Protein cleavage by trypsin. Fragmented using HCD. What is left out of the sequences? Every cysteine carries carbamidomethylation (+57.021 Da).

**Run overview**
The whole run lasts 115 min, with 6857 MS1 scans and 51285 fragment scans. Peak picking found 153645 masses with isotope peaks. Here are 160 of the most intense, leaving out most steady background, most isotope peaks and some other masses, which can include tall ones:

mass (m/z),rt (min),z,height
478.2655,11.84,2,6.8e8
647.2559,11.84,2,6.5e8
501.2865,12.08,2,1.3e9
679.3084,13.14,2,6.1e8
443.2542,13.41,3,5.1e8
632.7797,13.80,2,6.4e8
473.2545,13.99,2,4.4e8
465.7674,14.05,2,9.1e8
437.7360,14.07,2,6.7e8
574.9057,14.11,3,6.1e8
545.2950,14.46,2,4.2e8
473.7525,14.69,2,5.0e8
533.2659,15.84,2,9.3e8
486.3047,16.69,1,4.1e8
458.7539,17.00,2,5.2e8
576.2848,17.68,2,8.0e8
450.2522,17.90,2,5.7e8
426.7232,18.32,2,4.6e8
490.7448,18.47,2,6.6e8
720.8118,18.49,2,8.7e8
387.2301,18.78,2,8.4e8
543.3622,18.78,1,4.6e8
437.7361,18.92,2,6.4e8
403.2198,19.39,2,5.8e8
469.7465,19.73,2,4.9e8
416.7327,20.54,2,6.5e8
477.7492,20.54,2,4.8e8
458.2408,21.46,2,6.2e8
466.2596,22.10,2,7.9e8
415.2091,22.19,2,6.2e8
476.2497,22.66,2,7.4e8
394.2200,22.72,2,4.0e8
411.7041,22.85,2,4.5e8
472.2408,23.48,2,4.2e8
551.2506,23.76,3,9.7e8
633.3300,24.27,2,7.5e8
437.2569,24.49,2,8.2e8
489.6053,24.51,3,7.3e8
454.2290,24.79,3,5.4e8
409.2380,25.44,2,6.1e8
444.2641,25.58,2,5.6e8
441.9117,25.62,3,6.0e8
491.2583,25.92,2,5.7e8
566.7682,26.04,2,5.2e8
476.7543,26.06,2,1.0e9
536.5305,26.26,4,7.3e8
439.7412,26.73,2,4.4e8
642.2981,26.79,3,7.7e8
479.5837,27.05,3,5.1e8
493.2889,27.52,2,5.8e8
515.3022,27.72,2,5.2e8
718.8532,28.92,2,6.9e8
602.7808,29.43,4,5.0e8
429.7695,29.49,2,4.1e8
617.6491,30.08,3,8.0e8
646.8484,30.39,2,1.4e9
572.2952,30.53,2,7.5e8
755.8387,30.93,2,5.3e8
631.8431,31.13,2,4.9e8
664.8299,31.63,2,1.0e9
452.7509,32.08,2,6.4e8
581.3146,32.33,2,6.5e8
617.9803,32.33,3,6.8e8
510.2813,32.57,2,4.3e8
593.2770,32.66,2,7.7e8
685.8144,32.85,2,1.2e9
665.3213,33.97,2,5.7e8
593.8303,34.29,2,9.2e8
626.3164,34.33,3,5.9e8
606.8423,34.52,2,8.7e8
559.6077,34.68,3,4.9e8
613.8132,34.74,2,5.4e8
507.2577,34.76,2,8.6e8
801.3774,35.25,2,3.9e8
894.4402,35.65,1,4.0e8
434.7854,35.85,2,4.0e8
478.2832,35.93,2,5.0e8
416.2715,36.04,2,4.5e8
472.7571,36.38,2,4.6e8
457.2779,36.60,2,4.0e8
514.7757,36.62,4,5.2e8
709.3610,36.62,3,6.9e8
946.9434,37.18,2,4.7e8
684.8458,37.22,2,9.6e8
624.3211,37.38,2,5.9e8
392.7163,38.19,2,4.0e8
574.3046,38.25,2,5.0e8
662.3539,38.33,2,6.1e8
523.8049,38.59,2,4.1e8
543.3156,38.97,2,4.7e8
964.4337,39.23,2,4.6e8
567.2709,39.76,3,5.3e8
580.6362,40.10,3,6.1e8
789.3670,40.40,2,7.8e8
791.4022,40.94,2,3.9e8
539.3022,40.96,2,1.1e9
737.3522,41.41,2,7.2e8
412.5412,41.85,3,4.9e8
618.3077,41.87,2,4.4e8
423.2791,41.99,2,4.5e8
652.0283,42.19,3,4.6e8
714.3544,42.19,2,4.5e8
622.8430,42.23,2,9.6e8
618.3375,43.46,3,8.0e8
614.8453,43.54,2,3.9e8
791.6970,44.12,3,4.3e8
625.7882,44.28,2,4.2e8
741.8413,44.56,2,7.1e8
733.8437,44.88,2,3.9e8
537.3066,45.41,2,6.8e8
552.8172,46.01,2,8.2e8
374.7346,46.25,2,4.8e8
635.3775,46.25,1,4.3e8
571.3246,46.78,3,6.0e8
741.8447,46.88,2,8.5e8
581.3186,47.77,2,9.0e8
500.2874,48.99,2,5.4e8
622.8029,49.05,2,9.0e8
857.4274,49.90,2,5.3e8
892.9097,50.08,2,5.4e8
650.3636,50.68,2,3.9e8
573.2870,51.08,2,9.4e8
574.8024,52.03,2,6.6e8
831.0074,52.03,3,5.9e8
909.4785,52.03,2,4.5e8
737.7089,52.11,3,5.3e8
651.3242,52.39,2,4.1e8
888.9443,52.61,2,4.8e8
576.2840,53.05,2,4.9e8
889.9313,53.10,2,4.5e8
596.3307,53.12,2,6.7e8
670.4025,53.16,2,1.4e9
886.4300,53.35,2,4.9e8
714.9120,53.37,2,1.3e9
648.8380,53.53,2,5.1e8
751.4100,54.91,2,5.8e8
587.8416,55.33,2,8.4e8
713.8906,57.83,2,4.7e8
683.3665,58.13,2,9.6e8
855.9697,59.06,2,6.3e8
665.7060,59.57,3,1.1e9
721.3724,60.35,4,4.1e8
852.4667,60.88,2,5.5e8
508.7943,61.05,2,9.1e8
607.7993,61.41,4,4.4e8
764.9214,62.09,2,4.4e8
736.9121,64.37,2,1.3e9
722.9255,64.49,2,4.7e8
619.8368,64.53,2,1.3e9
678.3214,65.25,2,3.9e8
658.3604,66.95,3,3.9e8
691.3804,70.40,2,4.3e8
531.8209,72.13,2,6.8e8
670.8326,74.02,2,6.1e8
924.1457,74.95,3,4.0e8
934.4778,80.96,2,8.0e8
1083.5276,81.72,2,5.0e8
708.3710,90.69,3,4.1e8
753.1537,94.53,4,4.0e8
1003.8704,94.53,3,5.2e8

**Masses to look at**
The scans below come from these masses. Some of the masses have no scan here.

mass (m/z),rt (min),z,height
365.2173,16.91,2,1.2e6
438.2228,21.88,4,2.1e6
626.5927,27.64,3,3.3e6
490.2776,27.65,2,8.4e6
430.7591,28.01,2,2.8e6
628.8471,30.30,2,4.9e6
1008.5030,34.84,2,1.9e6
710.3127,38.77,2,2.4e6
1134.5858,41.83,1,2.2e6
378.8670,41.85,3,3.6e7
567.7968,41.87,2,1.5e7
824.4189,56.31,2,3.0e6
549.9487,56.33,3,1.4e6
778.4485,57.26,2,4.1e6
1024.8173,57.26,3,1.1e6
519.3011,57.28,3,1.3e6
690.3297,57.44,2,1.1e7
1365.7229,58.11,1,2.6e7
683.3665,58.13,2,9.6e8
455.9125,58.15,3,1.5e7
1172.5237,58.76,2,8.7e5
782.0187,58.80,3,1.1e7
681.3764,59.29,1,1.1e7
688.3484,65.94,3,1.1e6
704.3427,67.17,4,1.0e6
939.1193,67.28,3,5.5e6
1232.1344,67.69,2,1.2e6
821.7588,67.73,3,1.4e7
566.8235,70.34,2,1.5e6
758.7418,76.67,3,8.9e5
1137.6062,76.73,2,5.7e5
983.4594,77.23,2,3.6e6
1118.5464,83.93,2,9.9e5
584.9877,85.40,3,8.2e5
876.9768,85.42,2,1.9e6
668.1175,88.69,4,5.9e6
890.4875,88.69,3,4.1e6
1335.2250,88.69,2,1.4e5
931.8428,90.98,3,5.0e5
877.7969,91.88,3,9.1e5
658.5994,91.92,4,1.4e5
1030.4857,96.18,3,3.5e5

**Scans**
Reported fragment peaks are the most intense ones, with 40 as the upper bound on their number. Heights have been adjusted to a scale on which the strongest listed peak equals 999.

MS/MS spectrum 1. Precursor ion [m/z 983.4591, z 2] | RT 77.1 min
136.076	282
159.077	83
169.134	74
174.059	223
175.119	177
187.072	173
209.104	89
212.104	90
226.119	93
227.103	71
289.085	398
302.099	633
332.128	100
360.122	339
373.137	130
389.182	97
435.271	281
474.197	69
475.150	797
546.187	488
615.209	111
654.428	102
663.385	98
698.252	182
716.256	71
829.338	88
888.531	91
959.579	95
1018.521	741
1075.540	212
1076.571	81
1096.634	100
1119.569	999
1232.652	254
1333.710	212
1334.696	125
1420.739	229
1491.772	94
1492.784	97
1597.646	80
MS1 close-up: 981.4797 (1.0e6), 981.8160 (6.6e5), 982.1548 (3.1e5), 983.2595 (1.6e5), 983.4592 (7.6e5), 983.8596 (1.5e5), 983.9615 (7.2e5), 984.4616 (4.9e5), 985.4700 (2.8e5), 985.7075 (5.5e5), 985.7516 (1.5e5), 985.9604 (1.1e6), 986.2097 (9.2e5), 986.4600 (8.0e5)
Best candidate: (ac)-MDADASTITPEELDFIR - almost certain, 99%
Peak assignments:
y1 +R 175.12
y3 +FI 435.27
y5 +LD 663.39
y8 +PEE 1018.52
y9 +T 1119.57
y10 +I 1232.65
y11 +T 1333.71
y12 +S 1420.74
y13 +A 1491.77
b1 +(ac)-M 174.06
b2 +D 289.09
b3 +A 360.12
b4 +D 475.15
b5 +A 546.19
b6-H2O 615.21
b7-H2O 716.26
b8-H2O 829.34
a3 332.13
int. AS 159.08
int. DA 187.07
int. PE 227.10
int. DAD 302.10
int. DADA 373.14
y13 iso1 1492.78

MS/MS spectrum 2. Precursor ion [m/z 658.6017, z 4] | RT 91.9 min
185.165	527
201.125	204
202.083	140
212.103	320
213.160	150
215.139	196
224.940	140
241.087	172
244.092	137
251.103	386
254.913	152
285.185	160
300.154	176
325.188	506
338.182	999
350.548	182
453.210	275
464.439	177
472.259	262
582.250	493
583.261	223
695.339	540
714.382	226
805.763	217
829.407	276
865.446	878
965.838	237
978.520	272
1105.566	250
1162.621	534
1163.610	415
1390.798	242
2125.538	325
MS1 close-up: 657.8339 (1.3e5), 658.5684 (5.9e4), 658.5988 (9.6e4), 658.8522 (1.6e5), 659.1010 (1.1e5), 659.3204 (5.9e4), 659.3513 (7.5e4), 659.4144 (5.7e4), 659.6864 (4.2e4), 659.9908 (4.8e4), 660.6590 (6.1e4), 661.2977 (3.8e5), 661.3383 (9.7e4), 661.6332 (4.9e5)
Best candidate: VLPNLFELDLSNNPSLGLLEDYR - highly likely, 90%
Peak assignments:
y2 +YR 338.18
y3 +D 453.21
y4 +E 582.25
y5 +L 695.34
y7 +GL 865.45
y8 +L 978.52
y10 +PS 1162.62
b2 +VL 213.16
a2 185.17
int. LS 201.13
int. SN 202.08
int. PN 212.10
int. LPN 325.19
int. PNLF 472.26
int. PNLFEL 714.38

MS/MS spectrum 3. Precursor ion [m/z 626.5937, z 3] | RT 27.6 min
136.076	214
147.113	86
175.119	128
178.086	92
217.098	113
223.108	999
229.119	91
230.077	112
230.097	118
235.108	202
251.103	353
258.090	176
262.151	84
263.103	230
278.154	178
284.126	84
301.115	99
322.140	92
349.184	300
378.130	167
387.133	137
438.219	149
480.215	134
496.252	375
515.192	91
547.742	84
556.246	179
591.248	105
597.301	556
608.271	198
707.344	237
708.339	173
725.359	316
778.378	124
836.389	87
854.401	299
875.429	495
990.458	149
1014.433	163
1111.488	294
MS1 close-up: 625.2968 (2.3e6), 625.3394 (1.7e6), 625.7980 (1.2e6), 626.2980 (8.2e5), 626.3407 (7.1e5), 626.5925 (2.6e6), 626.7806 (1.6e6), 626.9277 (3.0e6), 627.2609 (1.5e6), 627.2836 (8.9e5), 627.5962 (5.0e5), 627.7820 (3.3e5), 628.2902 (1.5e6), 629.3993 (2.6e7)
Best candidate: SYANN(deam)ESPCEQTFSSR - about even, 50%; else SYAN(deam)NESPCEQTFSSR - about even, 45%
Peak assignments for the leading candidate:
y1 +R 175.12
y2 +S 262.15
y3 +S 349.18
y4 +F 496.25
y5 +T 597.30
y6 +Q 725.36
y7 +E 854.40
y8 +C 1014.43
y9 +P 1111.49
y9²⁺ 556.25
b2 +SY 251.10
b3 +A 322.14
y6-H2O 707.34
y6-NH3 708.34
y7-H2O 836.39
y10-NH3²⁺ 591.25
a2 223.11
int. NN(deam) 230.08
int. PC-CO 230.10
int. YA 235.11
int. PC 258.09
int. ANN(deam) 301.12
int. PCE 387.13
int. PCEQ 515.19
Imm-Y 136.08

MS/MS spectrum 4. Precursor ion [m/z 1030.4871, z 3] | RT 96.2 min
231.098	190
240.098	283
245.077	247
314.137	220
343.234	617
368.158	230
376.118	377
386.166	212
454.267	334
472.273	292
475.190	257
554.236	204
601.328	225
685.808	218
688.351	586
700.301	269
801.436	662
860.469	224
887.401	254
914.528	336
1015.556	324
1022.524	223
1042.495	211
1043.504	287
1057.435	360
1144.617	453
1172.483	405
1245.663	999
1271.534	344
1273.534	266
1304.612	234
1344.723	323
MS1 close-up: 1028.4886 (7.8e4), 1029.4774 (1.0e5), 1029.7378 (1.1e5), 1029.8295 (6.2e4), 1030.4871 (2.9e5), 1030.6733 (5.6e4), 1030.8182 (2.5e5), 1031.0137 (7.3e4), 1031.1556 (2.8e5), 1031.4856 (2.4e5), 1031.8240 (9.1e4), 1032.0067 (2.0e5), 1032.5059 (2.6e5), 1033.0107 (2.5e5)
Best candidate: EQQGEQEEVDVVMDEVTETIISEEPVK - almost certain, 99%
Peak assignments:
y3 +PVK 343.23
y4 +E 472.27
y5 +E 601.33
y6 +S 688.35
y7 +I 801.44
y8 +I 914.53
y9 +T 1015.56
y10 +E 1144.62
y11 +T 1245.66
y12 +V 1344.72
b3 +EQQ 386.17
b6 +GEQ 700.30
b9 +EEV 1057.44
b10 +D 1172.48
b11 +V 1271.53
y4-H2O 454.27
b2-H2O 240.10
b3-H2O 368.16
int. TE 231.10
int. DE 245.08
int. MDE 376.12
int. VMDE 475.19

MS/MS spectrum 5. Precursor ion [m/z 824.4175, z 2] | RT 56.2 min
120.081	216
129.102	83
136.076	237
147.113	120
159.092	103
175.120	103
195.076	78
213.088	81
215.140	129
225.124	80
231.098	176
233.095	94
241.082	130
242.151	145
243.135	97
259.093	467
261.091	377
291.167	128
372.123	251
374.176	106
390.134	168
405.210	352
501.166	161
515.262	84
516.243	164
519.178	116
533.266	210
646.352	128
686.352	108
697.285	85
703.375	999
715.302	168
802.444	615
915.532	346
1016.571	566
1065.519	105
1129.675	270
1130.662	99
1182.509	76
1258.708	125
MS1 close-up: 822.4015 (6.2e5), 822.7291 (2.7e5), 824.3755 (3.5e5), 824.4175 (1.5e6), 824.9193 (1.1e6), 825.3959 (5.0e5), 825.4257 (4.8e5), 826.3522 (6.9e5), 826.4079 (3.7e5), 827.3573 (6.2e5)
Best candidate: EEMELTLVGLQNSGK - almost certain, 99%
Peak assignments:
y1 +K 147.11
y3 +SG 291.17
y4 +N 405.21
y5 +Q 533.27
y6 +L 646.35
y7 +G 703.38
y8 +V 802.44
y9 +L 915.53
y10 +T 1016.57
y12 +EL 1258.71
b2 +EE 259.09
b3 +M 390.13
b4 +E 519.18
y1-H2O 129.10
y5-H2O 515.26
y5-NH3 516.24
y7-NH3 686.35
b2-H2O 241.08
b3-H2O 372.12
b4-H2O 501.17
b6-H2O 715.30
a2 231.10
int. LT 215.14
int. EL-H2O 225.12
int. EM-CO 233.10
int. LQ 242.15
int. EL 243.14
int. EM 261.09
int. MEL 374.18

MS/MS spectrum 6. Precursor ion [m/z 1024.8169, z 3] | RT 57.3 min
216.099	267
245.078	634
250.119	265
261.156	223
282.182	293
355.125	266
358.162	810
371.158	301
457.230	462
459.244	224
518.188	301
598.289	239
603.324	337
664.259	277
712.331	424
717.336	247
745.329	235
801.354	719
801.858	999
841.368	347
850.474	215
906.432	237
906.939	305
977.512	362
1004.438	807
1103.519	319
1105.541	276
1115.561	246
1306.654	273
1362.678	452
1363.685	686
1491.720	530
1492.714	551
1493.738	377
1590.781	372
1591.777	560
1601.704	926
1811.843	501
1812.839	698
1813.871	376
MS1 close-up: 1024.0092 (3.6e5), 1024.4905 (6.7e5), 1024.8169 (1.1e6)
Best candidate: EENYQVSQPAIPLPSADQVYESSNYNK via the M+2 peak - highly likely, 85%
Peak assignments:
y2 +NK 261.16
y6 712.33
y7 +E 841.37
y8 +Y 1004.44
y9 +V 1103.52
y14 1601.70
y14²⁺ 801.35
y16 +PL 1811.84
y16²⁺ 906.43
b5 664.26
b3-H2O 355.13
b4-H2O 518.19
b6-H2O 745.33
int. PAI 282.18
int. PSAD 371.16
int. PSADQV 598.29
y14²⁺ iso1 801.86
y16²⁺ iso1 906.94
y16 iso1 1812.84

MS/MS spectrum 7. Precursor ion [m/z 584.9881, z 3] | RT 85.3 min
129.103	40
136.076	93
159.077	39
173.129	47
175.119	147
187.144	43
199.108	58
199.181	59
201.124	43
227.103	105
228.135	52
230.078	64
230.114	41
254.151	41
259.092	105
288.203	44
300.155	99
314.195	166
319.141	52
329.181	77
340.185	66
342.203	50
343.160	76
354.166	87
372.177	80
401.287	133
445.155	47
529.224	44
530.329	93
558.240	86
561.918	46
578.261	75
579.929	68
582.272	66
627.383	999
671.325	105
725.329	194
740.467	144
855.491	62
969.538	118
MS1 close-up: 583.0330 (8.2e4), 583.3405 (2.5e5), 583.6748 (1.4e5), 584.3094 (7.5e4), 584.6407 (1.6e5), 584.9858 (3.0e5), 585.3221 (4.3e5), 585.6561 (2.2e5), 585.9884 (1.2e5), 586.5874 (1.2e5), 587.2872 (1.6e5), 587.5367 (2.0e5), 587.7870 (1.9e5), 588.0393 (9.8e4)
Best candidate: EEIIDALNDLPELIR - almost certain, 99%
Peak assignments:
y1 +R 175.12
y2 +I 288.20
y3 +L 401.29
y4 +E 530.33
y5 +P 627.38
y5²⁺ 314.20
y6 +L 740.47
y7 +D 855.49
y8 +N 969.54
b2 +EE 259.09
b3 +I 372.18
b6 +IDA 671.33
b3-H2O 354.17
b5-H2O 582.27
int. PE-CO 199.11
int. PE 227.10
int. LN 228.14
int. ND 230.08
int. IDA 300.16
int. LPE 340.19
int. IID 342.20
int. LND 343.16

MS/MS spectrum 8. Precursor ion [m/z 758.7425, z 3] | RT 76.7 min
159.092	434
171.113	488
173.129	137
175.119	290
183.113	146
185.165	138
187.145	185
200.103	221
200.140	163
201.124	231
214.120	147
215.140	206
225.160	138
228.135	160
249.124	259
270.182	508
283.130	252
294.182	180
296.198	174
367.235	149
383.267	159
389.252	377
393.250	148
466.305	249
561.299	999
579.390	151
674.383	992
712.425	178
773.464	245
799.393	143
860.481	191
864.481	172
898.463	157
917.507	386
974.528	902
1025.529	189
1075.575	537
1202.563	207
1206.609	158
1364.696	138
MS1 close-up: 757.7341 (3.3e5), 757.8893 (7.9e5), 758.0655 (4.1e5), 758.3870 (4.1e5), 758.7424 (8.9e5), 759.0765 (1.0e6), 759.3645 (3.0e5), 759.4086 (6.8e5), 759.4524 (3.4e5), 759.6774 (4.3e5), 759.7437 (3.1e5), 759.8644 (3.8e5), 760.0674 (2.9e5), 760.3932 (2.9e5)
Best candidate: VAVLTIDPTSAMTGGSVLGDLTR - almost certain, 99%
Peak assignments:
y1 +R 175.12
y3 +LT 389.25
y5 +GD 561.30
y6 +L 674.38
y8 +SV 860.48
y9 +G 917.51
y10 +G 974.53
y11 +T 1075.58
y12 +M 1206.61
y14 +SA 1364.70
b2 +VA 171.11
b3 +V 270.18
b4 +L 383.27
b7 +TID 712.43
b5-H2O 466.31
b6-H2O 579.39
int. LT-CO 187.15
int. LT 215.14

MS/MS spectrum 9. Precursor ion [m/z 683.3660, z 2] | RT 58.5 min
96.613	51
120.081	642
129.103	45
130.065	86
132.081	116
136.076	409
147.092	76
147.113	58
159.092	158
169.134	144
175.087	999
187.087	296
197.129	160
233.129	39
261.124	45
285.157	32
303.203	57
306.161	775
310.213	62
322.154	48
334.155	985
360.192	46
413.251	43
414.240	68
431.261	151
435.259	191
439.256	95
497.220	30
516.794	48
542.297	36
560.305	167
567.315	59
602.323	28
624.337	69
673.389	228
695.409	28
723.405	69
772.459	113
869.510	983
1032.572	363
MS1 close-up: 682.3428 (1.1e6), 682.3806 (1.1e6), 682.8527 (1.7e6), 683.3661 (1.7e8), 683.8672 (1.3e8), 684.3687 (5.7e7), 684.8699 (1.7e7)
Best candidate: FWYPVIEQGVK - almost certain, 99%
Peak assignments:
y1 +K 147.11
y3 +GV 303.20
y4 +Q 431.26
y5 +E 560.31
y6 +I 673.39
y7 +V 772.46
y8 +P 869.51
y8²⁺ 435.26
y9 +Y 1032.57
y9²⁺ 516.79
b2 +FW 334.16
b3 +Y 497.22
y1-H2O 129.10
y4-H2O 413.25
y4-NH3 414.24
y5-H2O 542.30
a2 306.16
int. PV-CO 169.13
int. PV 197.13
int. YP-CO 233.13
int. YP 261.12
int. QGV 285.16
int. PVI 310.21
int. YPV 360.19
int. PVIE 439.26
int. PVIEQ 567.32
int. PVIEQG 624.34
Imm-F 120.08
Imm-Y 136.08
Imm-W 159.09

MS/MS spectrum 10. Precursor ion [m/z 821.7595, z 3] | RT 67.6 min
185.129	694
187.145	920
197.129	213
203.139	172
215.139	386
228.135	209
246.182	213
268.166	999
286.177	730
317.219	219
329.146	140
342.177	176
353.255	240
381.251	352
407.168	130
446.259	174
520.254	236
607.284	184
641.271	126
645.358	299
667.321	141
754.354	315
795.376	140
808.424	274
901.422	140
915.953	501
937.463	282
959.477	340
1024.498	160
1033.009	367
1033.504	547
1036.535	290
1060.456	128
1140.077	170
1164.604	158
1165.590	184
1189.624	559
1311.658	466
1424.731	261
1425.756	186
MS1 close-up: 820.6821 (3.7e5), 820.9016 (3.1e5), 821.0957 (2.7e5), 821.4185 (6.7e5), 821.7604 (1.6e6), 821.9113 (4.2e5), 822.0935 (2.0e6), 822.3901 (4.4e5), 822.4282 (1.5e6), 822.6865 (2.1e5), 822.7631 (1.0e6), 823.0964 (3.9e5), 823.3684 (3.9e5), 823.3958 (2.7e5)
Best candidate: AITIFSPDGHLFQVEYAQEAVK - almost certain, 99%
Peak assignments:
y2 +VK 246.18
y3 +A 317.22
y4 +E 446.26
y6 +AQ 645.36
y7 +Y 808.42
y8 +E 937.46
y9 +V 1036.54
y10 +Q 1164.60
y11 +F 1311.66
y12 +L 1424.73
y16²⁺ 915.95
y17²⁺ +S 959.48
y18²⁺ +F 1033.01
y20²⁺ +TI 1140.08
b2 +AI 185.13
b3 +T 286.18
y18-NH3²⁺ 1024.50
b3-H2O 268.17
b4-H2O 381.25
int. IT-CO 187.15
int. IT-H2O 197.13
int. IT 215.14
int. QV 228.14
int. AQE 329.15
int. PDGH 407.17
int. PDGHL 520.25
int. PDGHLF 667.32
y18²⁺ iso1 1033.50

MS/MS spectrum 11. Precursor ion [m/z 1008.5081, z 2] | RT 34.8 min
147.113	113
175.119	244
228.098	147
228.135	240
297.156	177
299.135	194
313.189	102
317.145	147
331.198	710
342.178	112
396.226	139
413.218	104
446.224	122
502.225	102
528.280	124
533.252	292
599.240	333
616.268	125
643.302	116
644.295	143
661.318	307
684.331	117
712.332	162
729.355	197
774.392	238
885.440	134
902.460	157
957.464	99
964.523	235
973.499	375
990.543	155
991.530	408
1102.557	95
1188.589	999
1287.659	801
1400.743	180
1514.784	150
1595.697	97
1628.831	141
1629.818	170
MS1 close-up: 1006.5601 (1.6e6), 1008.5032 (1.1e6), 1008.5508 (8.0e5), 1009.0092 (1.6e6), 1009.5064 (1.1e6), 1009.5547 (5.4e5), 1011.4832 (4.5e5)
Best candidate: ASSAANNIVSQAQLQSDPSK - almost certain, 99%
Peak assignments:
y1 +K 147.11
y3 +PS 331.20
y4 +D 446.22
y5 +S 533.25
y6 +Q 661.32
y8 +QL 902.46
y9 +A 973.50
y11 +SQ 1188.59
y12 +V 1287.66
y13 +I 1400.74
y14 +N 1514.78
y15 +N 1628.83
b4 317.15
b6 +AN 502.23
b7 +N 616.27
b8 +I 729.36
y3-H2O 313.19
y6-H2O 643.30
y6-NH3 644.30
y8-NH3 885.44
b3-H2O 228.10
b4-H2O 299.14
b7-NH3 599.24
b8-NH3 712.33
int. NI 228.14
int. NNI 342.18
int. ANNI 413.22

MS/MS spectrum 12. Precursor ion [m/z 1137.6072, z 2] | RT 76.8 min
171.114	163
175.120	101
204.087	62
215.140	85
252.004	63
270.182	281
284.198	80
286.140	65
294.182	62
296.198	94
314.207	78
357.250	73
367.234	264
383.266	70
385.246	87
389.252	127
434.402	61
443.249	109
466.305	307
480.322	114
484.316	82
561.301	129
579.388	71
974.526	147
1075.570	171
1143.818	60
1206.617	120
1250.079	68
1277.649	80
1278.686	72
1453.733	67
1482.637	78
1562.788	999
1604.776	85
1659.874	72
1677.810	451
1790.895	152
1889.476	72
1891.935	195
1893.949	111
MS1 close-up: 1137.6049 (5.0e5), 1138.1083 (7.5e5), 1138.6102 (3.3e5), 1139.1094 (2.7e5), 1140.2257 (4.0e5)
The same neutral mass as scan 8, in a different charge state and at about the same time. Shared peaks include that scan's b3, b4, y1, y3, y5, y10, y11 and y12.
Best candidate: VAVLTIDPTSAMTGGSVLGDLTR - almost certain, 99%
Peak assignments:
y1 +R 175.12
y3 +LT 389.25
y5 +GD 561.30
y10 974.53
y11 +T 1075.57
y12 +M 1206.62
y13 +A 1277.65
y16 +PTS 1562.79
y17 +D 1677.81
y18 +I 1790.90
y19 +T 1891.94
b2 +VA 171.11
b3 +V 270.18
b4 +L 383.27
b5 +T 484.32
b5-H2O 466.31
b6-H2O 579.39
int. LT 215.14
int. AVL 284.20
int. PTS 286.14
int. VLT-H2O 296.20
int. VLT 314.21
int. AVLT 385.25
int. LTID 443.25

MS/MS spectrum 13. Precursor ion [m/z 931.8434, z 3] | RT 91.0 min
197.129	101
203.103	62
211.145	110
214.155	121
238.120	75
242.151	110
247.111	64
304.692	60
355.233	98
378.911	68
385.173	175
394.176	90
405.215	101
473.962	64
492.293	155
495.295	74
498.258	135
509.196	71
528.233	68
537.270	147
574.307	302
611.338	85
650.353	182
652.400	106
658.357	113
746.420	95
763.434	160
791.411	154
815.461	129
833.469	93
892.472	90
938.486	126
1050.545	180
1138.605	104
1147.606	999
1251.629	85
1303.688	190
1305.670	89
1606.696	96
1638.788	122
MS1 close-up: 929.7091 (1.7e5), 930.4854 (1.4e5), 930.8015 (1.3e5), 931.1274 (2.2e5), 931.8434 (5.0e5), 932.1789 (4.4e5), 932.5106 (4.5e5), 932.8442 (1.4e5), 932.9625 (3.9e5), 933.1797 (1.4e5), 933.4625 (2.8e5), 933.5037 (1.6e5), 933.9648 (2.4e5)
Best candidate: QLLTLTYPLIGNYGVPSAEILDQFK - highly likely, 90%
Peak assignments:
y4 537.27
y5 +L 650.35
y6 +I 763.43
y7 +E 892.47
y9 +SA 1050.55
y10 +P 1147.61
y10²⁺ 574.31
y12 +GV 1303.69
b2 +QL 242.15
b3 +L 355.23
b7 833.47
y3-NH3 405.22
y6-NH3 746.42
b6-H2O 652.40
b7-H2O 815.46
a2 214.16
int. VP 197.13
int. PL 211.15
int. PSAE 385.17
int. PLIGN 495.30
int. PSAEI 498.26
int. PSAEIL 611.34
int. PLIGNY 658.36

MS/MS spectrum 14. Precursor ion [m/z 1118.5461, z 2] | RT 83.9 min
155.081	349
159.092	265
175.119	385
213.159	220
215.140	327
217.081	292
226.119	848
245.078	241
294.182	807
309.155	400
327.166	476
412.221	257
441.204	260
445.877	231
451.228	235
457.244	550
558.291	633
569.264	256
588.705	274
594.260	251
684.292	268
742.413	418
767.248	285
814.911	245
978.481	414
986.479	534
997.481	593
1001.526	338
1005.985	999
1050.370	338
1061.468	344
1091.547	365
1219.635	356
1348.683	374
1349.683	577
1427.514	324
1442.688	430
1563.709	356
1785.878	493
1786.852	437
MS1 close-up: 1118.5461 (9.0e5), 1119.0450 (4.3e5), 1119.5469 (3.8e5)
Best candidate: GPAPQTNQDDIIDEALTYFK - highly likely, 90%
Peak assignments:
y2 +FK 294.18
y3 +Y 457.24
y4 +T 558.29
y6 +AL 742.41
y8 +DE 986.48
y12 1442.69
y17²⁺ 1005.99
b2 +GP 155.08
b3 +A 226.12
b5 +PQ 451.23
y17-NH3²⁺ 997.48
int. LT 215.14
int. DE-CO 217.08
int. DE 245.08
int. PQT-H2O 309.16
int. PQT 327.17
int. PQTNQ 569.26
int. PQTNQD 684.29

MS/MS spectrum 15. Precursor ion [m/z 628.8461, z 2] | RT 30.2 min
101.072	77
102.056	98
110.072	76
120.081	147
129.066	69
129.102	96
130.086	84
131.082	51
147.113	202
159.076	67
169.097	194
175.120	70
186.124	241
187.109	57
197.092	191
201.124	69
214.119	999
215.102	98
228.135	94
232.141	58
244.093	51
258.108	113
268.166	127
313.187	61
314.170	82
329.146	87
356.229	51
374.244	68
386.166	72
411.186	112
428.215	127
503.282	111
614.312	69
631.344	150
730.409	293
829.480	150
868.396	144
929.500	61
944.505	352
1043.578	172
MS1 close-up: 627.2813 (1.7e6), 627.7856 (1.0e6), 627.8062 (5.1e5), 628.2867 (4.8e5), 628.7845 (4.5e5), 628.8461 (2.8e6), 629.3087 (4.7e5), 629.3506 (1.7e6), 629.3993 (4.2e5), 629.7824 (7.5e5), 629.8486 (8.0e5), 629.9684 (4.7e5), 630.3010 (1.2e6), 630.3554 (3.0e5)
Best candidate: VNVDVVQEQVK - almost certain, 99%
Peak assignments:
y1 +K 147.11
y3 +QV 374.24
y4 +E 503.28
y5 +Q 631.34
y6 +V 730.41
y7 +V 829.48
y8 +D 944.51
y9 +V 1043.58
b2 +VN 214.12
b3 +V 313.19
b4 +D 428.22
y1-H2O 129.10
y1-NH3 130.09
y3-H2O 356.23
y5-NH3 614.31
b2-NH3 197.09
b4-NH3 411.19
a2 186.12
int. VD-CO 187.11
int. VD 215.10
int. VQ 228.14
int. QE 258.11
int. VDV 314.17
int. NVD 329.15
int. QEQ 386.17
Imm-Q 101.07
Imm-E 102.06

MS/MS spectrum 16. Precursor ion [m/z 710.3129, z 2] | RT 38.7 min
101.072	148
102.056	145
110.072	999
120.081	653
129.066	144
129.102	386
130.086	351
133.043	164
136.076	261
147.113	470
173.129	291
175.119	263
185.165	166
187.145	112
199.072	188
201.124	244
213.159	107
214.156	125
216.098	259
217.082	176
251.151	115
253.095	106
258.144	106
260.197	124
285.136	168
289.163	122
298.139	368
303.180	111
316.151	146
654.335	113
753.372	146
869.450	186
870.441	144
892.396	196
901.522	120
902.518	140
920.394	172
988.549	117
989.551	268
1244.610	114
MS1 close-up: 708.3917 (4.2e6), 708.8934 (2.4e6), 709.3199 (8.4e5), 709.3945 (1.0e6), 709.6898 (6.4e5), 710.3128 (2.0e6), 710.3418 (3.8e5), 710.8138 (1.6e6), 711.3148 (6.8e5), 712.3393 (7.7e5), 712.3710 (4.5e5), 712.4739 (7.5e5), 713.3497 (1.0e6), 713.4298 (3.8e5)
Best candidate: TNFHAMSMTHDK - about even, 60%
Peak assignments:
y1 +K 147.11
y8 920.39
b2 +TN 216.10
y1-H2O 129.10
y1-NH3 130.09
b2-NH3 199.07
Imm-H 110.07
Imm-F 120.08

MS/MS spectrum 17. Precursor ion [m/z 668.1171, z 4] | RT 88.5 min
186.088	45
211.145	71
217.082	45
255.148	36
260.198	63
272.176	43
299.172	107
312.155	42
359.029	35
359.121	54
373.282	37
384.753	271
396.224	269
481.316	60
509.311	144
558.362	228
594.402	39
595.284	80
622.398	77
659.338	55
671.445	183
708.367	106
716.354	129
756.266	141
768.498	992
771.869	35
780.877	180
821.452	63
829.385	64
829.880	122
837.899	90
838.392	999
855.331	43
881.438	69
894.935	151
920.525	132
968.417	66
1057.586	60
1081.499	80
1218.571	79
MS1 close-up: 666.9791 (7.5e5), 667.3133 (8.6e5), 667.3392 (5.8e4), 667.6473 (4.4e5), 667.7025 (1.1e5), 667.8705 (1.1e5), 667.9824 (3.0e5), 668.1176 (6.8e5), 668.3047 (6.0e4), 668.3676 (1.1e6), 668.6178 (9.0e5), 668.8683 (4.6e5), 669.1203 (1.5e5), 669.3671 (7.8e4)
Best candidate: NTIQHILVHMENEDILPLGQILK via the M+1 peak - highly likely, 90%
Peak assignments:
y2 +LK 260.20
y3 +I 373.28
y5 +GQ 558.36
y6 +L 671.45
y7 +P 768.50
y7²⁺ 384.75
b14²⁺ 837.90
b3-NH3 312.16
b13-NH3²⁺ 771.87
b14-NH3²⁺ 829.39
int. LGQ 299.17
int. NED 359.12
int. PLGQ 396.22
int. PLGQI 509.31
b14-NH3²⁺ iso1 829.88

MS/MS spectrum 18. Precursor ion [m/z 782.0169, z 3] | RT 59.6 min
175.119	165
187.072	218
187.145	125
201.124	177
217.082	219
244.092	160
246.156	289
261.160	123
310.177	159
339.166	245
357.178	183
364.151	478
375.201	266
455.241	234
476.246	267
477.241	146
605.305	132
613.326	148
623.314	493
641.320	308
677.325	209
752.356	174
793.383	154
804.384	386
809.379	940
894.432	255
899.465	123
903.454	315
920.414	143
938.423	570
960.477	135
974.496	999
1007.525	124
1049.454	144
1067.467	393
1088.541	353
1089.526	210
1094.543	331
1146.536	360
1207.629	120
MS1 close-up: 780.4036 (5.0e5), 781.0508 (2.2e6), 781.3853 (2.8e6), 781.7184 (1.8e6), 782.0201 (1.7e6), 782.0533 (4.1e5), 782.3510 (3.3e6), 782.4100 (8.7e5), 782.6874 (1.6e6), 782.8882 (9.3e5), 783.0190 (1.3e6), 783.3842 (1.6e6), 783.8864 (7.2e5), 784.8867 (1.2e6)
Best candidate: AFVHWYVGEGMEEGEFTEAR - almost certain, 99%
Peak assignments:
y1 +R 175.12
y2 +A 246.16
y3 +E 375.20
y4 +T 476.25
y5 +F 623.31
y6 +E 752.36
y7 +G 809.38
y8 +E 938.42
y9 +E 1067.47
b4 455.24
b5 +W 641.32
b6 +Y 804.38
b7 +V 903.45
b8 +G 960.48
b9 +E 1089.53
b10 +G 1146.54
y5-H2O 605.31
y8-H2O 920.41
y9-H2O 1049.45
a5 613.33
int. GE 187.07
int. GEG 244.09

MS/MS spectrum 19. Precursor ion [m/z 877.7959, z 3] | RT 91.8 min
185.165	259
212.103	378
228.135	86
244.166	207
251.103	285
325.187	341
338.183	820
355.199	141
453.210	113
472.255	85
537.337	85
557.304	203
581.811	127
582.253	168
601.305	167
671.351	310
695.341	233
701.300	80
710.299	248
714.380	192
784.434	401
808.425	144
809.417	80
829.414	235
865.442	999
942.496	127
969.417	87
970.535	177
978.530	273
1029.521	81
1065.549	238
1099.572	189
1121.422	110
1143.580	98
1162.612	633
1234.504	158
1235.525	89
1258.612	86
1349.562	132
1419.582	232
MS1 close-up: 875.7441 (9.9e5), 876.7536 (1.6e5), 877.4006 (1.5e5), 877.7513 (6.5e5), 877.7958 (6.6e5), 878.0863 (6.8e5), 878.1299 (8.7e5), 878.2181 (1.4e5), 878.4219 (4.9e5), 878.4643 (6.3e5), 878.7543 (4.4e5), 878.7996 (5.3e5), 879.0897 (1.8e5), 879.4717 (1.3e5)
The same neutral mass as scan 2, at another charge and at about the same time. Recurring here: scan 2's y2, y3, y4, y5, y7, y8 and y10.
Best candidate: VLPNLFELDLSNNPSLGLLEDYR - highly likely, 90%
Peak assignments:
y2 +YR 338.18
y3 +D 453.21
y4 +E 582.25
y5 +L 695.34
y6 +L 808.43
y7 +G 865.44
y8 +L 978.53
y9 +S 1065.55
y10 +P 1162.61
y10²⁺ 581.81
b5 537.34
a2 185.17
int. PN 212.10
int. NL 228.14
int. LPN 325.19
int. PSLG 355.20
int. PNLF 472.26
int. PNLFEL 714.38

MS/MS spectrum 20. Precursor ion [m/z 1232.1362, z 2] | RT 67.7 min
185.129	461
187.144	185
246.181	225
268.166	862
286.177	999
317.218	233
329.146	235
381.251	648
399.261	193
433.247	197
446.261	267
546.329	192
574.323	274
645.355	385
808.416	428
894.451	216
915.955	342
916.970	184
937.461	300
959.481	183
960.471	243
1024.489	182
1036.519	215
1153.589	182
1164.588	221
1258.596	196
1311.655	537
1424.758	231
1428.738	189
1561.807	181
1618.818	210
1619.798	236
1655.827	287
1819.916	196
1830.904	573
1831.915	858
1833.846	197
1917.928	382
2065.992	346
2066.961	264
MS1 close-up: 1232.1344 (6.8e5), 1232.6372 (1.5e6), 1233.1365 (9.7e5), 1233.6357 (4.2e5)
Same neutral mass as scan 10, in a different charge state and at about the same time. The peaks in common include that scan's y7, y8, y9, y10, y11, y12, y16²⁺ and y17²⁺.
Best candidate: AITIFSPDGHLFQVEYAQEAVK - almost certain, 99%
Peak assignments:
y2 +VK 246.18
y3 +A 317.22
y4 +E 446.26
y5 +Q 574.32
y6 +A 645.36
y7 +Y 808.42
y8 +E 937.46
y9 +V 1036.52
y10 +Q 1164.59
y11 +F 1311.66
y12 +L 1424.76
y13 +H 1561.81
y14 +G 1618.82
y16 +PD 1830.90
y16²⁺ 915.96
y17 +S 1917.93
y17²⁺ 959.48
b2 +AI 185.13
b3 +T 286.18
b4 +I 399.26
b5 +F 546.33
b15 1655.83
y18-NH3²⁺ 1024.49
b3-H2O 268.17
b4-H2O 381.25
int. AQE 329.15
y16 iso1 1831.92

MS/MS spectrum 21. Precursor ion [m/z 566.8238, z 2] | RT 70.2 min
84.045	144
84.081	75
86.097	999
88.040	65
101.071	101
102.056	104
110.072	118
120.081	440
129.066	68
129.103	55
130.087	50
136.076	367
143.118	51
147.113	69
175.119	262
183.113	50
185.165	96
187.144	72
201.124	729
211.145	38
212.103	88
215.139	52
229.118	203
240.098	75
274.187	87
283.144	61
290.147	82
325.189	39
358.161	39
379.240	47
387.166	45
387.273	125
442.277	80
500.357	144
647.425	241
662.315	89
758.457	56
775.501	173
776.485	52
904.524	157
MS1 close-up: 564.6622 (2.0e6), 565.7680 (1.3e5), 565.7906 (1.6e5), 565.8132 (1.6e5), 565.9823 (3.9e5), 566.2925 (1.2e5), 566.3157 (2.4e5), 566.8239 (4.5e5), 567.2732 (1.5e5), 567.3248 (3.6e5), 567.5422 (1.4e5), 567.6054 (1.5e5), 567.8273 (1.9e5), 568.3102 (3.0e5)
Best candidate: DLEQFLLVR - almost certain, 99%
Peak assignments:
y1 +R 175.12
y2 +V 274.19
y3 +L 387.27
y4 +L 500.36
y5 +F 647.43
y7 +EQ 904.52
b2 +DL 229.12
b3 +E 358.16
y6-NH3 758.46
a1 88.04
a2 201.12
Imm-E-H2O 84.05
Imm-L/I 86.10
Imm-Q 101.07
Imm-E 102.06
Imm-F 120.08

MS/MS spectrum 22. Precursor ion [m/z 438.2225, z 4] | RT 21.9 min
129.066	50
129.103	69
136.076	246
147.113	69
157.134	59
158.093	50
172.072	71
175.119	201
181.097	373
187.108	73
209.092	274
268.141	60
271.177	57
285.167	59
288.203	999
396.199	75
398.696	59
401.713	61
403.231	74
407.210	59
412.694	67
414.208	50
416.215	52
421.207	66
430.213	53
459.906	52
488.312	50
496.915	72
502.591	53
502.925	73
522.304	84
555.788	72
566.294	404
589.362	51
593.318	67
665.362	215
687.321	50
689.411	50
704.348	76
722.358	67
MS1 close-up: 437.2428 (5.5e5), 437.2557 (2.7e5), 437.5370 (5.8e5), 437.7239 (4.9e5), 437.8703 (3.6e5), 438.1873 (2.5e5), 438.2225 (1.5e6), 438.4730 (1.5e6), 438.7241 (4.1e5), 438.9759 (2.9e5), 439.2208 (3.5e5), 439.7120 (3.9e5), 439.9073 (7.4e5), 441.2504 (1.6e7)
Best candidate: EPEQRPPNHVYDLR - almost certain, 99%
Peak assignments:
y1 +R 175.12
y2 +L 288.20
y3 +D 403.23
y4 +Y 566.29
y5 +V 665.36
y6²⁺ +H 401.71
y6³⁺ 268.14
y9²⁺ +PPN 555.79
y1-NH3 158.09
y2-NH3 271.18
b2-H2O 209.09
int. QR 285.17
int. EQR-H2O 396.20
int. EQR 414.21
Imm-Y 136.08

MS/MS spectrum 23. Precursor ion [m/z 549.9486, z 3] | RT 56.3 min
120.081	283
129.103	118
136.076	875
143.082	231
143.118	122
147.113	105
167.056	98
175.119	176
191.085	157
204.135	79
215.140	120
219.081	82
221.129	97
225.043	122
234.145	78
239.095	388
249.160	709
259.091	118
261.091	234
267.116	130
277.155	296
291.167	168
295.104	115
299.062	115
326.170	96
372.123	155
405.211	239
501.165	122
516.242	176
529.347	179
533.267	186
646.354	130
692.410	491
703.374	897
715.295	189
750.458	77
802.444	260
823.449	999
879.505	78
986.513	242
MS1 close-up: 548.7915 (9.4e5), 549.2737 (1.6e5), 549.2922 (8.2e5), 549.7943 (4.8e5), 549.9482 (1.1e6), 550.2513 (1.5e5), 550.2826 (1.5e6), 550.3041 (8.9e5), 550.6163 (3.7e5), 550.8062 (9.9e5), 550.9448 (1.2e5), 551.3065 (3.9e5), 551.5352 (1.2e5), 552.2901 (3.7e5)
The same neutral mass as scan 5, in a different charge state and at about the same time. Recurring here: scan 5's b2, y1, y3, y4, y5, y6, y7 and y8.
Best candidate: EEMELTLVGLQNSGK - almost certain, 99%
Peak assignments:
y1 +K 147.11
y2 +G 204.14
y3 +S 291.17
y4 +N 405.21
y5 +Q 533.27
y6 +L 646.35
y7 +G 703.37
y8 +V 802.44
b2 +EE 259.09
y1-H2O 129.10
y5-NH3 516.24
b3-H2O 372.12
b4-H2O 501.17
b6-H2O 715.30

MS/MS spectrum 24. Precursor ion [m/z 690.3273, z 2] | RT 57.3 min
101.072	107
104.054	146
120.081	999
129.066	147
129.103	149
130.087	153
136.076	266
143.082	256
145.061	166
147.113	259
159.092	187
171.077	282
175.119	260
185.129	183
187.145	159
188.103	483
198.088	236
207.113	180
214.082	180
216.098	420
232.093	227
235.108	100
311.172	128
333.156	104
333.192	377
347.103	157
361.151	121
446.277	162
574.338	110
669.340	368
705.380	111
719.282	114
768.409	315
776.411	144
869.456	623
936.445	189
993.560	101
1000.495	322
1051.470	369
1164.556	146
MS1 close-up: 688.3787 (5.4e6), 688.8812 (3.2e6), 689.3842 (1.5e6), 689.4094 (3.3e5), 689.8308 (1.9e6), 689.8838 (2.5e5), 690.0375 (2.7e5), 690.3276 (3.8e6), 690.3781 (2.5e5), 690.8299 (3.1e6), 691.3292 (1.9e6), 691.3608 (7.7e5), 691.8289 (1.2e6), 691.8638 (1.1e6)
Best candidate: NTLDCAMQIWK - almost certain, 99%
Peak assignments:
y1 +K 147.11
y2 +W 333.19
y3 +I 446.28
y4 +Q 574.34
y5 +M 705.38
y6 +A 776.41
y7 +C 936.45
y8 +D 1051.47
y9 +L 1164.56
b2 +NT 216.10
y1-H2O 129.10
y1-NH3 130.09
b2-H2O 198.09
b3-H2O 311.17
a2 188.10
int. DCA 347.10
Imm-Q 101.07
Imm-M 104.05
Imm-W 159.09

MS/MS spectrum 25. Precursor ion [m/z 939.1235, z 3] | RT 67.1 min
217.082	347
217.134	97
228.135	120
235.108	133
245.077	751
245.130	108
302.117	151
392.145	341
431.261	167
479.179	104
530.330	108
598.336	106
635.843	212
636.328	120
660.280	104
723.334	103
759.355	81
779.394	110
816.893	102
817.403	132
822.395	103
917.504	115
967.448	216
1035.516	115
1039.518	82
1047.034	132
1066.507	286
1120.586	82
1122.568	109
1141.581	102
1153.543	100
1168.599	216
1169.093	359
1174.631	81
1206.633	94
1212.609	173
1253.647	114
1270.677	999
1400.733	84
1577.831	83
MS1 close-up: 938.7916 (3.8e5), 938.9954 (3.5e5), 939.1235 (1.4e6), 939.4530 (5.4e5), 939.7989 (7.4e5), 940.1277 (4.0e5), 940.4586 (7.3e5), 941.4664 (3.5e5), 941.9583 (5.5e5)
Best candidate: DEFSPFWN(deam)DVAHVPAGQTNATVGNLK - more likely than not, 70%; else DEFSPFWNDVAHVPAGQTNATVGNLK via the M+1 peak - less likely, 20%
Peak assignments for the leading candidate:
y4 431.26
y5 +V 530.33
y9 917.50
y13 1270.68
y13²⁺ 635.84
y16 +AHV 1577.83
y20²⁺ 1047.03
y22²⁺ +PF 1169.09
y23²⁺ +S 1212.61
b2 +DE 245.08
b3 +F 392.15
b4 +S 479.18
y13-NH3 1253.65
a2 217.08
int. PF-CO 217.13
int. NL 228.14
int. FS 235.11
int. PF 245.13

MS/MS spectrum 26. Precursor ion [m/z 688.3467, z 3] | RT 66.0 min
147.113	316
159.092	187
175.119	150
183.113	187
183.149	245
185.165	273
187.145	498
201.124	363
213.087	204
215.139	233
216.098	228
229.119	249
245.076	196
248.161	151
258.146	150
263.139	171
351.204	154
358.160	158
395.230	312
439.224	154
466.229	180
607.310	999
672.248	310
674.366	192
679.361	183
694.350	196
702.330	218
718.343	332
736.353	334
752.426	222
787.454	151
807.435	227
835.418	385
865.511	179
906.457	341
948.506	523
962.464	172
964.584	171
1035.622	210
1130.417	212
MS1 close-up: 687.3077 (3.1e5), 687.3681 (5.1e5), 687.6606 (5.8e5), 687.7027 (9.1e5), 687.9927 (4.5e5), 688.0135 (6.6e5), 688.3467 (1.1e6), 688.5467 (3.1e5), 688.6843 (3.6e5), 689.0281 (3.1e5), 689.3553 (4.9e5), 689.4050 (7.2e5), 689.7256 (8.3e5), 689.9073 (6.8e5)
Best candidate: GGSCAVDPLGTVLVEPDFTK via the M+1 peak - highly likely, 90%
Peak assignments:
y1 +K 147.11
y2 +T 248.16
y3 +F 395.23
y5 +PD 607.31
y6 +E 736.35
y7 +V 835.42
y8 +L 948.51
y6-H2O 718.34
int. GTV 258.15

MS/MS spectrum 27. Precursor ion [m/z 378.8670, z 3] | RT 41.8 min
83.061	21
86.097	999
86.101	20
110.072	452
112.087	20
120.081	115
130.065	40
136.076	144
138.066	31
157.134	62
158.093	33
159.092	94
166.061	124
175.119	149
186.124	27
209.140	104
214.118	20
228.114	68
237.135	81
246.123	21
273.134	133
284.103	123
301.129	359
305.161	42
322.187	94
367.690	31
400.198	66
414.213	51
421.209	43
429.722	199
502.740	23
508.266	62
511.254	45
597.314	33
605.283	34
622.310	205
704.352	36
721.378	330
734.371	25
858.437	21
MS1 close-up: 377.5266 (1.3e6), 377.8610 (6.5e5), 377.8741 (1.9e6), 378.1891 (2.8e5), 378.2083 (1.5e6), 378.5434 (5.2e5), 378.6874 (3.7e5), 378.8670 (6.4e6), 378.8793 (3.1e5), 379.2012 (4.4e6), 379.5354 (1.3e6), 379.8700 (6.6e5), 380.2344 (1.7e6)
Best candidate: IYHVNWFR - almost certain, 99%
Peak assignments:
y1 +R 175.12
y2 +F 322.19
y3 +W 508.27
y4 +N 622.31
y5 +V 721.38
y6 +H 858.44
y6²⁺ 429.72
y7²⁺ +Y 511.25
b3 +IYH 414.21
y1-NH3 158.09
y2-NH3 305.16
y3-NH3²⁺ 246.12
y4-NH3 605.28
y5-NH3 704.35
y6-NH3²⁺ 421.21
y7-NH3²⁺ 502.74
int. VN-CO 186.12
int. HV-CO 209.14
int. VN 214.12
int. HV 237.14
int. YH-CO 273.13
int. YH 301.13
int. YHV 400.20
Imm-L/I 86.10
Imm-H 110.07
Imm-R-NH3 112.09
Imm-F 120.08
Imm-Y 136.08
Imm-W 159.09

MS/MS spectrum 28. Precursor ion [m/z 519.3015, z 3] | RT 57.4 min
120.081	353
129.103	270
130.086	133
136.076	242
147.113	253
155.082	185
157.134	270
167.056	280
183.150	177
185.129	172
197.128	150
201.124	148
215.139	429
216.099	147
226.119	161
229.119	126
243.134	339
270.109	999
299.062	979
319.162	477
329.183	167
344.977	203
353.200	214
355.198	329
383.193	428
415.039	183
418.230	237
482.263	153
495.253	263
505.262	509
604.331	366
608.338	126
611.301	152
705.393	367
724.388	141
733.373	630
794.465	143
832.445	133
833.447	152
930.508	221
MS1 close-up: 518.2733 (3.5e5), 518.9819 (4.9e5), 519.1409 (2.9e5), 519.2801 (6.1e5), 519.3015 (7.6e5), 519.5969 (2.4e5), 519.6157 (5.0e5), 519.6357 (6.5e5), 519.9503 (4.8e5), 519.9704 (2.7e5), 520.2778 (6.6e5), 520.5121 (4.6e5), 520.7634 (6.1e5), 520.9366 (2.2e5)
Best candidate: ALITNLPGAPISNFK - almost certain, 99%
Peak assignments:
y1 +K 147.11
y4 +SNF 495.25
y5 +I 608.34
y6 +P 705.39
y6²⁺ 353.20
y8 +GA 833.45
y9 +P 930.51
b2 +AL 185.13
y1-H2O 129.10
y1-NH3 130.09
a2 157.13
int. PGA 226.12
int. ITN 329.18
Imm-F 120.08

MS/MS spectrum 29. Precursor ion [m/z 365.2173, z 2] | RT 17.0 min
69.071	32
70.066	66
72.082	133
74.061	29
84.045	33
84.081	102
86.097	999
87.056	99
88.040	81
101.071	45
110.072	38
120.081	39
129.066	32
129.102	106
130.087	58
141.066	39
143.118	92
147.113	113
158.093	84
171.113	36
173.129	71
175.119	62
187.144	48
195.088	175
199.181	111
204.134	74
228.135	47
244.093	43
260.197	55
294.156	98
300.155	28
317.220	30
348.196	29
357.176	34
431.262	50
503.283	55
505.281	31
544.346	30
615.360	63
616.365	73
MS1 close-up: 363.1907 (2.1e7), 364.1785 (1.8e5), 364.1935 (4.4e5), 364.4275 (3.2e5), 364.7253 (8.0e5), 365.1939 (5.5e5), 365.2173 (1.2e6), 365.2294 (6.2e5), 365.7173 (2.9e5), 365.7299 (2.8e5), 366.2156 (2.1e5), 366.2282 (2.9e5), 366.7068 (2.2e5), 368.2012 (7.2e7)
Best candidate: NAINGIK - about even, 60%; else GIQNLGK - less likely, 20%
Peak assignments for the leading candidate:
y1 +K 147.11
y2 +I 260.20
y3 +G 317.22
y4 +N 431.26
y5 +I 544.35
y1-H2O 129.10
y1-NH3 130.09
a1 87.06
a2 158.09
int. GI-CO 143.12
int. GI 171.11
int. IN 228.14
Imm-K-NH3 84.08
Imm-L/I 86.10

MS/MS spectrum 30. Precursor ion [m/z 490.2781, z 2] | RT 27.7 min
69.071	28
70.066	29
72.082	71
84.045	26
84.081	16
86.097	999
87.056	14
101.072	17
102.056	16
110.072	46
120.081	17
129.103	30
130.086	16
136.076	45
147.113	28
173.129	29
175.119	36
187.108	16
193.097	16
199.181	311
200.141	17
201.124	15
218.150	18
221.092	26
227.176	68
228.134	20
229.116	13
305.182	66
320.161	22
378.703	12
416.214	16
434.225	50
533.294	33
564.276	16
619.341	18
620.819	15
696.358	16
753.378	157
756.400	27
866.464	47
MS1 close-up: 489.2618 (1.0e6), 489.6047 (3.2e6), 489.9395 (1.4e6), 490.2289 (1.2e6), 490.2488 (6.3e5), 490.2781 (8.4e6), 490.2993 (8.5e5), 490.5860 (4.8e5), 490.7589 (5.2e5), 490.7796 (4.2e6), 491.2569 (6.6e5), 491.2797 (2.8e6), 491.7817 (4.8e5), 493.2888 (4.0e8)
Best candidate: ILGYVESAK - almost certain, 99%
Peak assignments:
y1 +K 147.11
y2 +A 218.15
y3 +S 305.18
y4 +E 434.23
y5 +V 533.29
y6 +Y 696.36
y7 +G 753.38
y8 +L 866.46
b2 +IL 227.18
y1-H2O 129.10
y1-NH3 130.09
y2-H2O 200.14
y2-NH3 201.12
y4-H2O 416.21
a2 199.18
int. GY-CO 193.10
int. GY 221.09
int. GYV 320.16
Imm-V 72.08
Imm-E-H2O 84.05
Imm-K-NH3 84.08
Imm-L/I 86.10
Imm-E 102.06
Imm-Y 136.08

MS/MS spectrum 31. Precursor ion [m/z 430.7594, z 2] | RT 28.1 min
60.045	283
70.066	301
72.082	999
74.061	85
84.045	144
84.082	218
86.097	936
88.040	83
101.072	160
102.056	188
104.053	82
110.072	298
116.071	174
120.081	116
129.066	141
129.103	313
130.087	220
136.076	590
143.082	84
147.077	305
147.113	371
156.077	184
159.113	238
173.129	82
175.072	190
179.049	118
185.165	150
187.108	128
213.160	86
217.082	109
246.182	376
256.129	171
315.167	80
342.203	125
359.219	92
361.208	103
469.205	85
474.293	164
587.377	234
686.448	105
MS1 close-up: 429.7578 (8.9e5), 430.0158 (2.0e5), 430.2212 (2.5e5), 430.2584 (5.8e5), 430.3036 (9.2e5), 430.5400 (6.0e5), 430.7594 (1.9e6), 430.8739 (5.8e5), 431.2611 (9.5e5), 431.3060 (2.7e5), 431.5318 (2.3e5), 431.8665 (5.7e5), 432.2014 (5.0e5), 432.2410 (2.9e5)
Best candidate: SSVILDVK - almost certain, 99%
Peak assignments:
y1 +K 147.11
y2 +V 246.18
y3 +D 361.21
y4 +L 474.29
y5 +I 587.38
y6 +V 686.45
b2 +SS 175.07
y1-H2O 129.10
y1-NH3 130.09
b3-H2O 256.13
a1 60.05
a2 147.08
int. SV-CO 159.11
int. VI-CO 185.17
int. SV 187.11
int. VI 213.16
int. ILD 342.20
Imm-V 72.08
Imm-K-NH3 84.08
Imm-L/I 86.10
Imm-D 88.04

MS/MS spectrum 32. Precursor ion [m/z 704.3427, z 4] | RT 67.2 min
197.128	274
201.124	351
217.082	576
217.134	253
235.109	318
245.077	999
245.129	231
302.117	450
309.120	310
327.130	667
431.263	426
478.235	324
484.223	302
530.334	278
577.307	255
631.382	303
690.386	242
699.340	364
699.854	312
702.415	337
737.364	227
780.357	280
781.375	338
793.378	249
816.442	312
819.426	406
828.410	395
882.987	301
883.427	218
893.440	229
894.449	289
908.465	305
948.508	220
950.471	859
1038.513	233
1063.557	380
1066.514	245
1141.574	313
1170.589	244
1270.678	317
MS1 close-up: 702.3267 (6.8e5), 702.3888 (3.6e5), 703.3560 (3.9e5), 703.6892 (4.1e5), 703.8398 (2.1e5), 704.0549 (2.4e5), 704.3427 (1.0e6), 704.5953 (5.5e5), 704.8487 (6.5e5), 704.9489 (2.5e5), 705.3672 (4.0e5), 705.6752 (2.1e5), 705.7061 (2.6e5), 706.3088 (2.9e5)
Best candidate: DEFSPFWNDVAHVPAGQTNATVGNLK - highly likely, 90%
Peak assignments:
y4 431.26
y5 +V 530.33
y6 +T 631.38
y7 +A 702.42
y13 1270.68
b2 +DE 245.08
a2 217.08

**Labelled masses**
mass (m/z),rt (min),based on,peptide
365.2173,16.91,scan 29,NAINGIK (uncertain)
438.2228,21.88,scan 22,EPEQRPPNHVYDLR
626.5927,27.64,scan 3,SYANN(deam)ESPCEQTFSSR (site uncertain)
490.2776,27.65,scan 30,ILGYVESAK
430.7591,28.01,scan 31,SSVILDVK
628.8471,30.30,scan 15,VNVDVVQEQVK
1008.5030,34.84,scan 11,ASSAANNIVSQAQLQSDPSK
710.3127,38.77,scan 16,TNFHAMSMTHDK (uncertain)
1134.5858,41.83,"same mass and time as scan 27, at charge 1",IYHVNWFR
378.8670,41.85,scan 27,IYHVNWFR
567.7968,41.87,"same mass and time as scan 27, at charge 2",IYHVNWFR
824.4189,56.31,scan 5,EEMELTLVGLQNSGK
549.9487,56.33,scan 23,EEMELTLVGLQNSGK
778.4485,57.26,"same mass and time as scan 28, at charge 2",ALITNLPGAPISNFK
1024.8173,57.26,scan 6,EENYQVSQPAIPLPSADQVYESSNYNK via the M+2 peak
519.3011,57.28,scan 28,ALITNLPGAPISNFK
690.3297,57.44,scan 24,NTLDCAMQIWK
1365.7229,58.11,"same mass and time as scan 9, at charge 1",FWYPVIEQGVK
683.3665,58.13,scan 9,FWYPVIEQGVK
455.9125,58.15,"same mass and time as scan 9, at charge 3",FWYPVIEQGVK
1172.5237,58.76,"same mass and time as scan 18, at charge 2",AFVHWYVGEGMEEGEFTEAR
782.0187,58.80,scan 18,AFVHWYVGEGMEEGEFTEAR
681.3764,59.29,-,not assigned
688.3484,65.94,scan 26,GGSCAVDPLGTVLVEPDFTK via the M+1 peak
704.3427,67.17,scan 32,DEFSPFWNDVAHVPAGQTNATVGNLK
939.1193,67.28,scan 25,DEFSPFWN(deam)DVAHVPAGQTNATVGNLK (uncertain)
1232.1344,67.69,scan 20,AITIFSPDGHLFQVEYAQEAVK
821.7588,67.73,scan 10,AITIFSPDGHLFQVEYAQEAVK
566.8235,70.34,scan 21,DLEQFLLVR
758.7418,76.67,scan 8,VAVLTIDPTSAMTGGSVLGDLTR
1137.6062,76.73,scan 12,VAVLTIDPTSAMTGGSVLGDLTR
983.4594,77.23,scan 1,(ac)-MDADASTITPEELDFIR
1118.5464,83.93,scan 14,GPAPQTNQDDIIDEALTYFK
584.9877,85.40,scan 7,EEIIDALNDLPELIR
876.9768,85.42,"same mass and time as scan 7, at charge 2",EEIIDALNDLPELIR
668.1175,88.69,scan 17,NTIQHILVHMENEDILPLGQILK via the M+1 peak
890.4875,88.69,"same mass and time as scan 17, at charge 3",NTIQHILVHMENEDILPLGQILK via the M+1 peak
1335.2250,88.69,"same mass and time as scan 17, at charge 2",NTIQHILVHMENEDILPLGQILK via the M+1 peak
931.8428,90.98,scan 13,QLLTLTYPLIGNYGVPSAEILDQFK
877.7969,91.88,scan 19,VLPNLFELDLSNNPSLGLLEDYR
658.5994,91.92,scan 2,VLPNLFELDLSNNPSLGLLEDYR
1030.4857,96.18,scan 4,EQQGEQEEVDVVMDEVTETIISEEPVK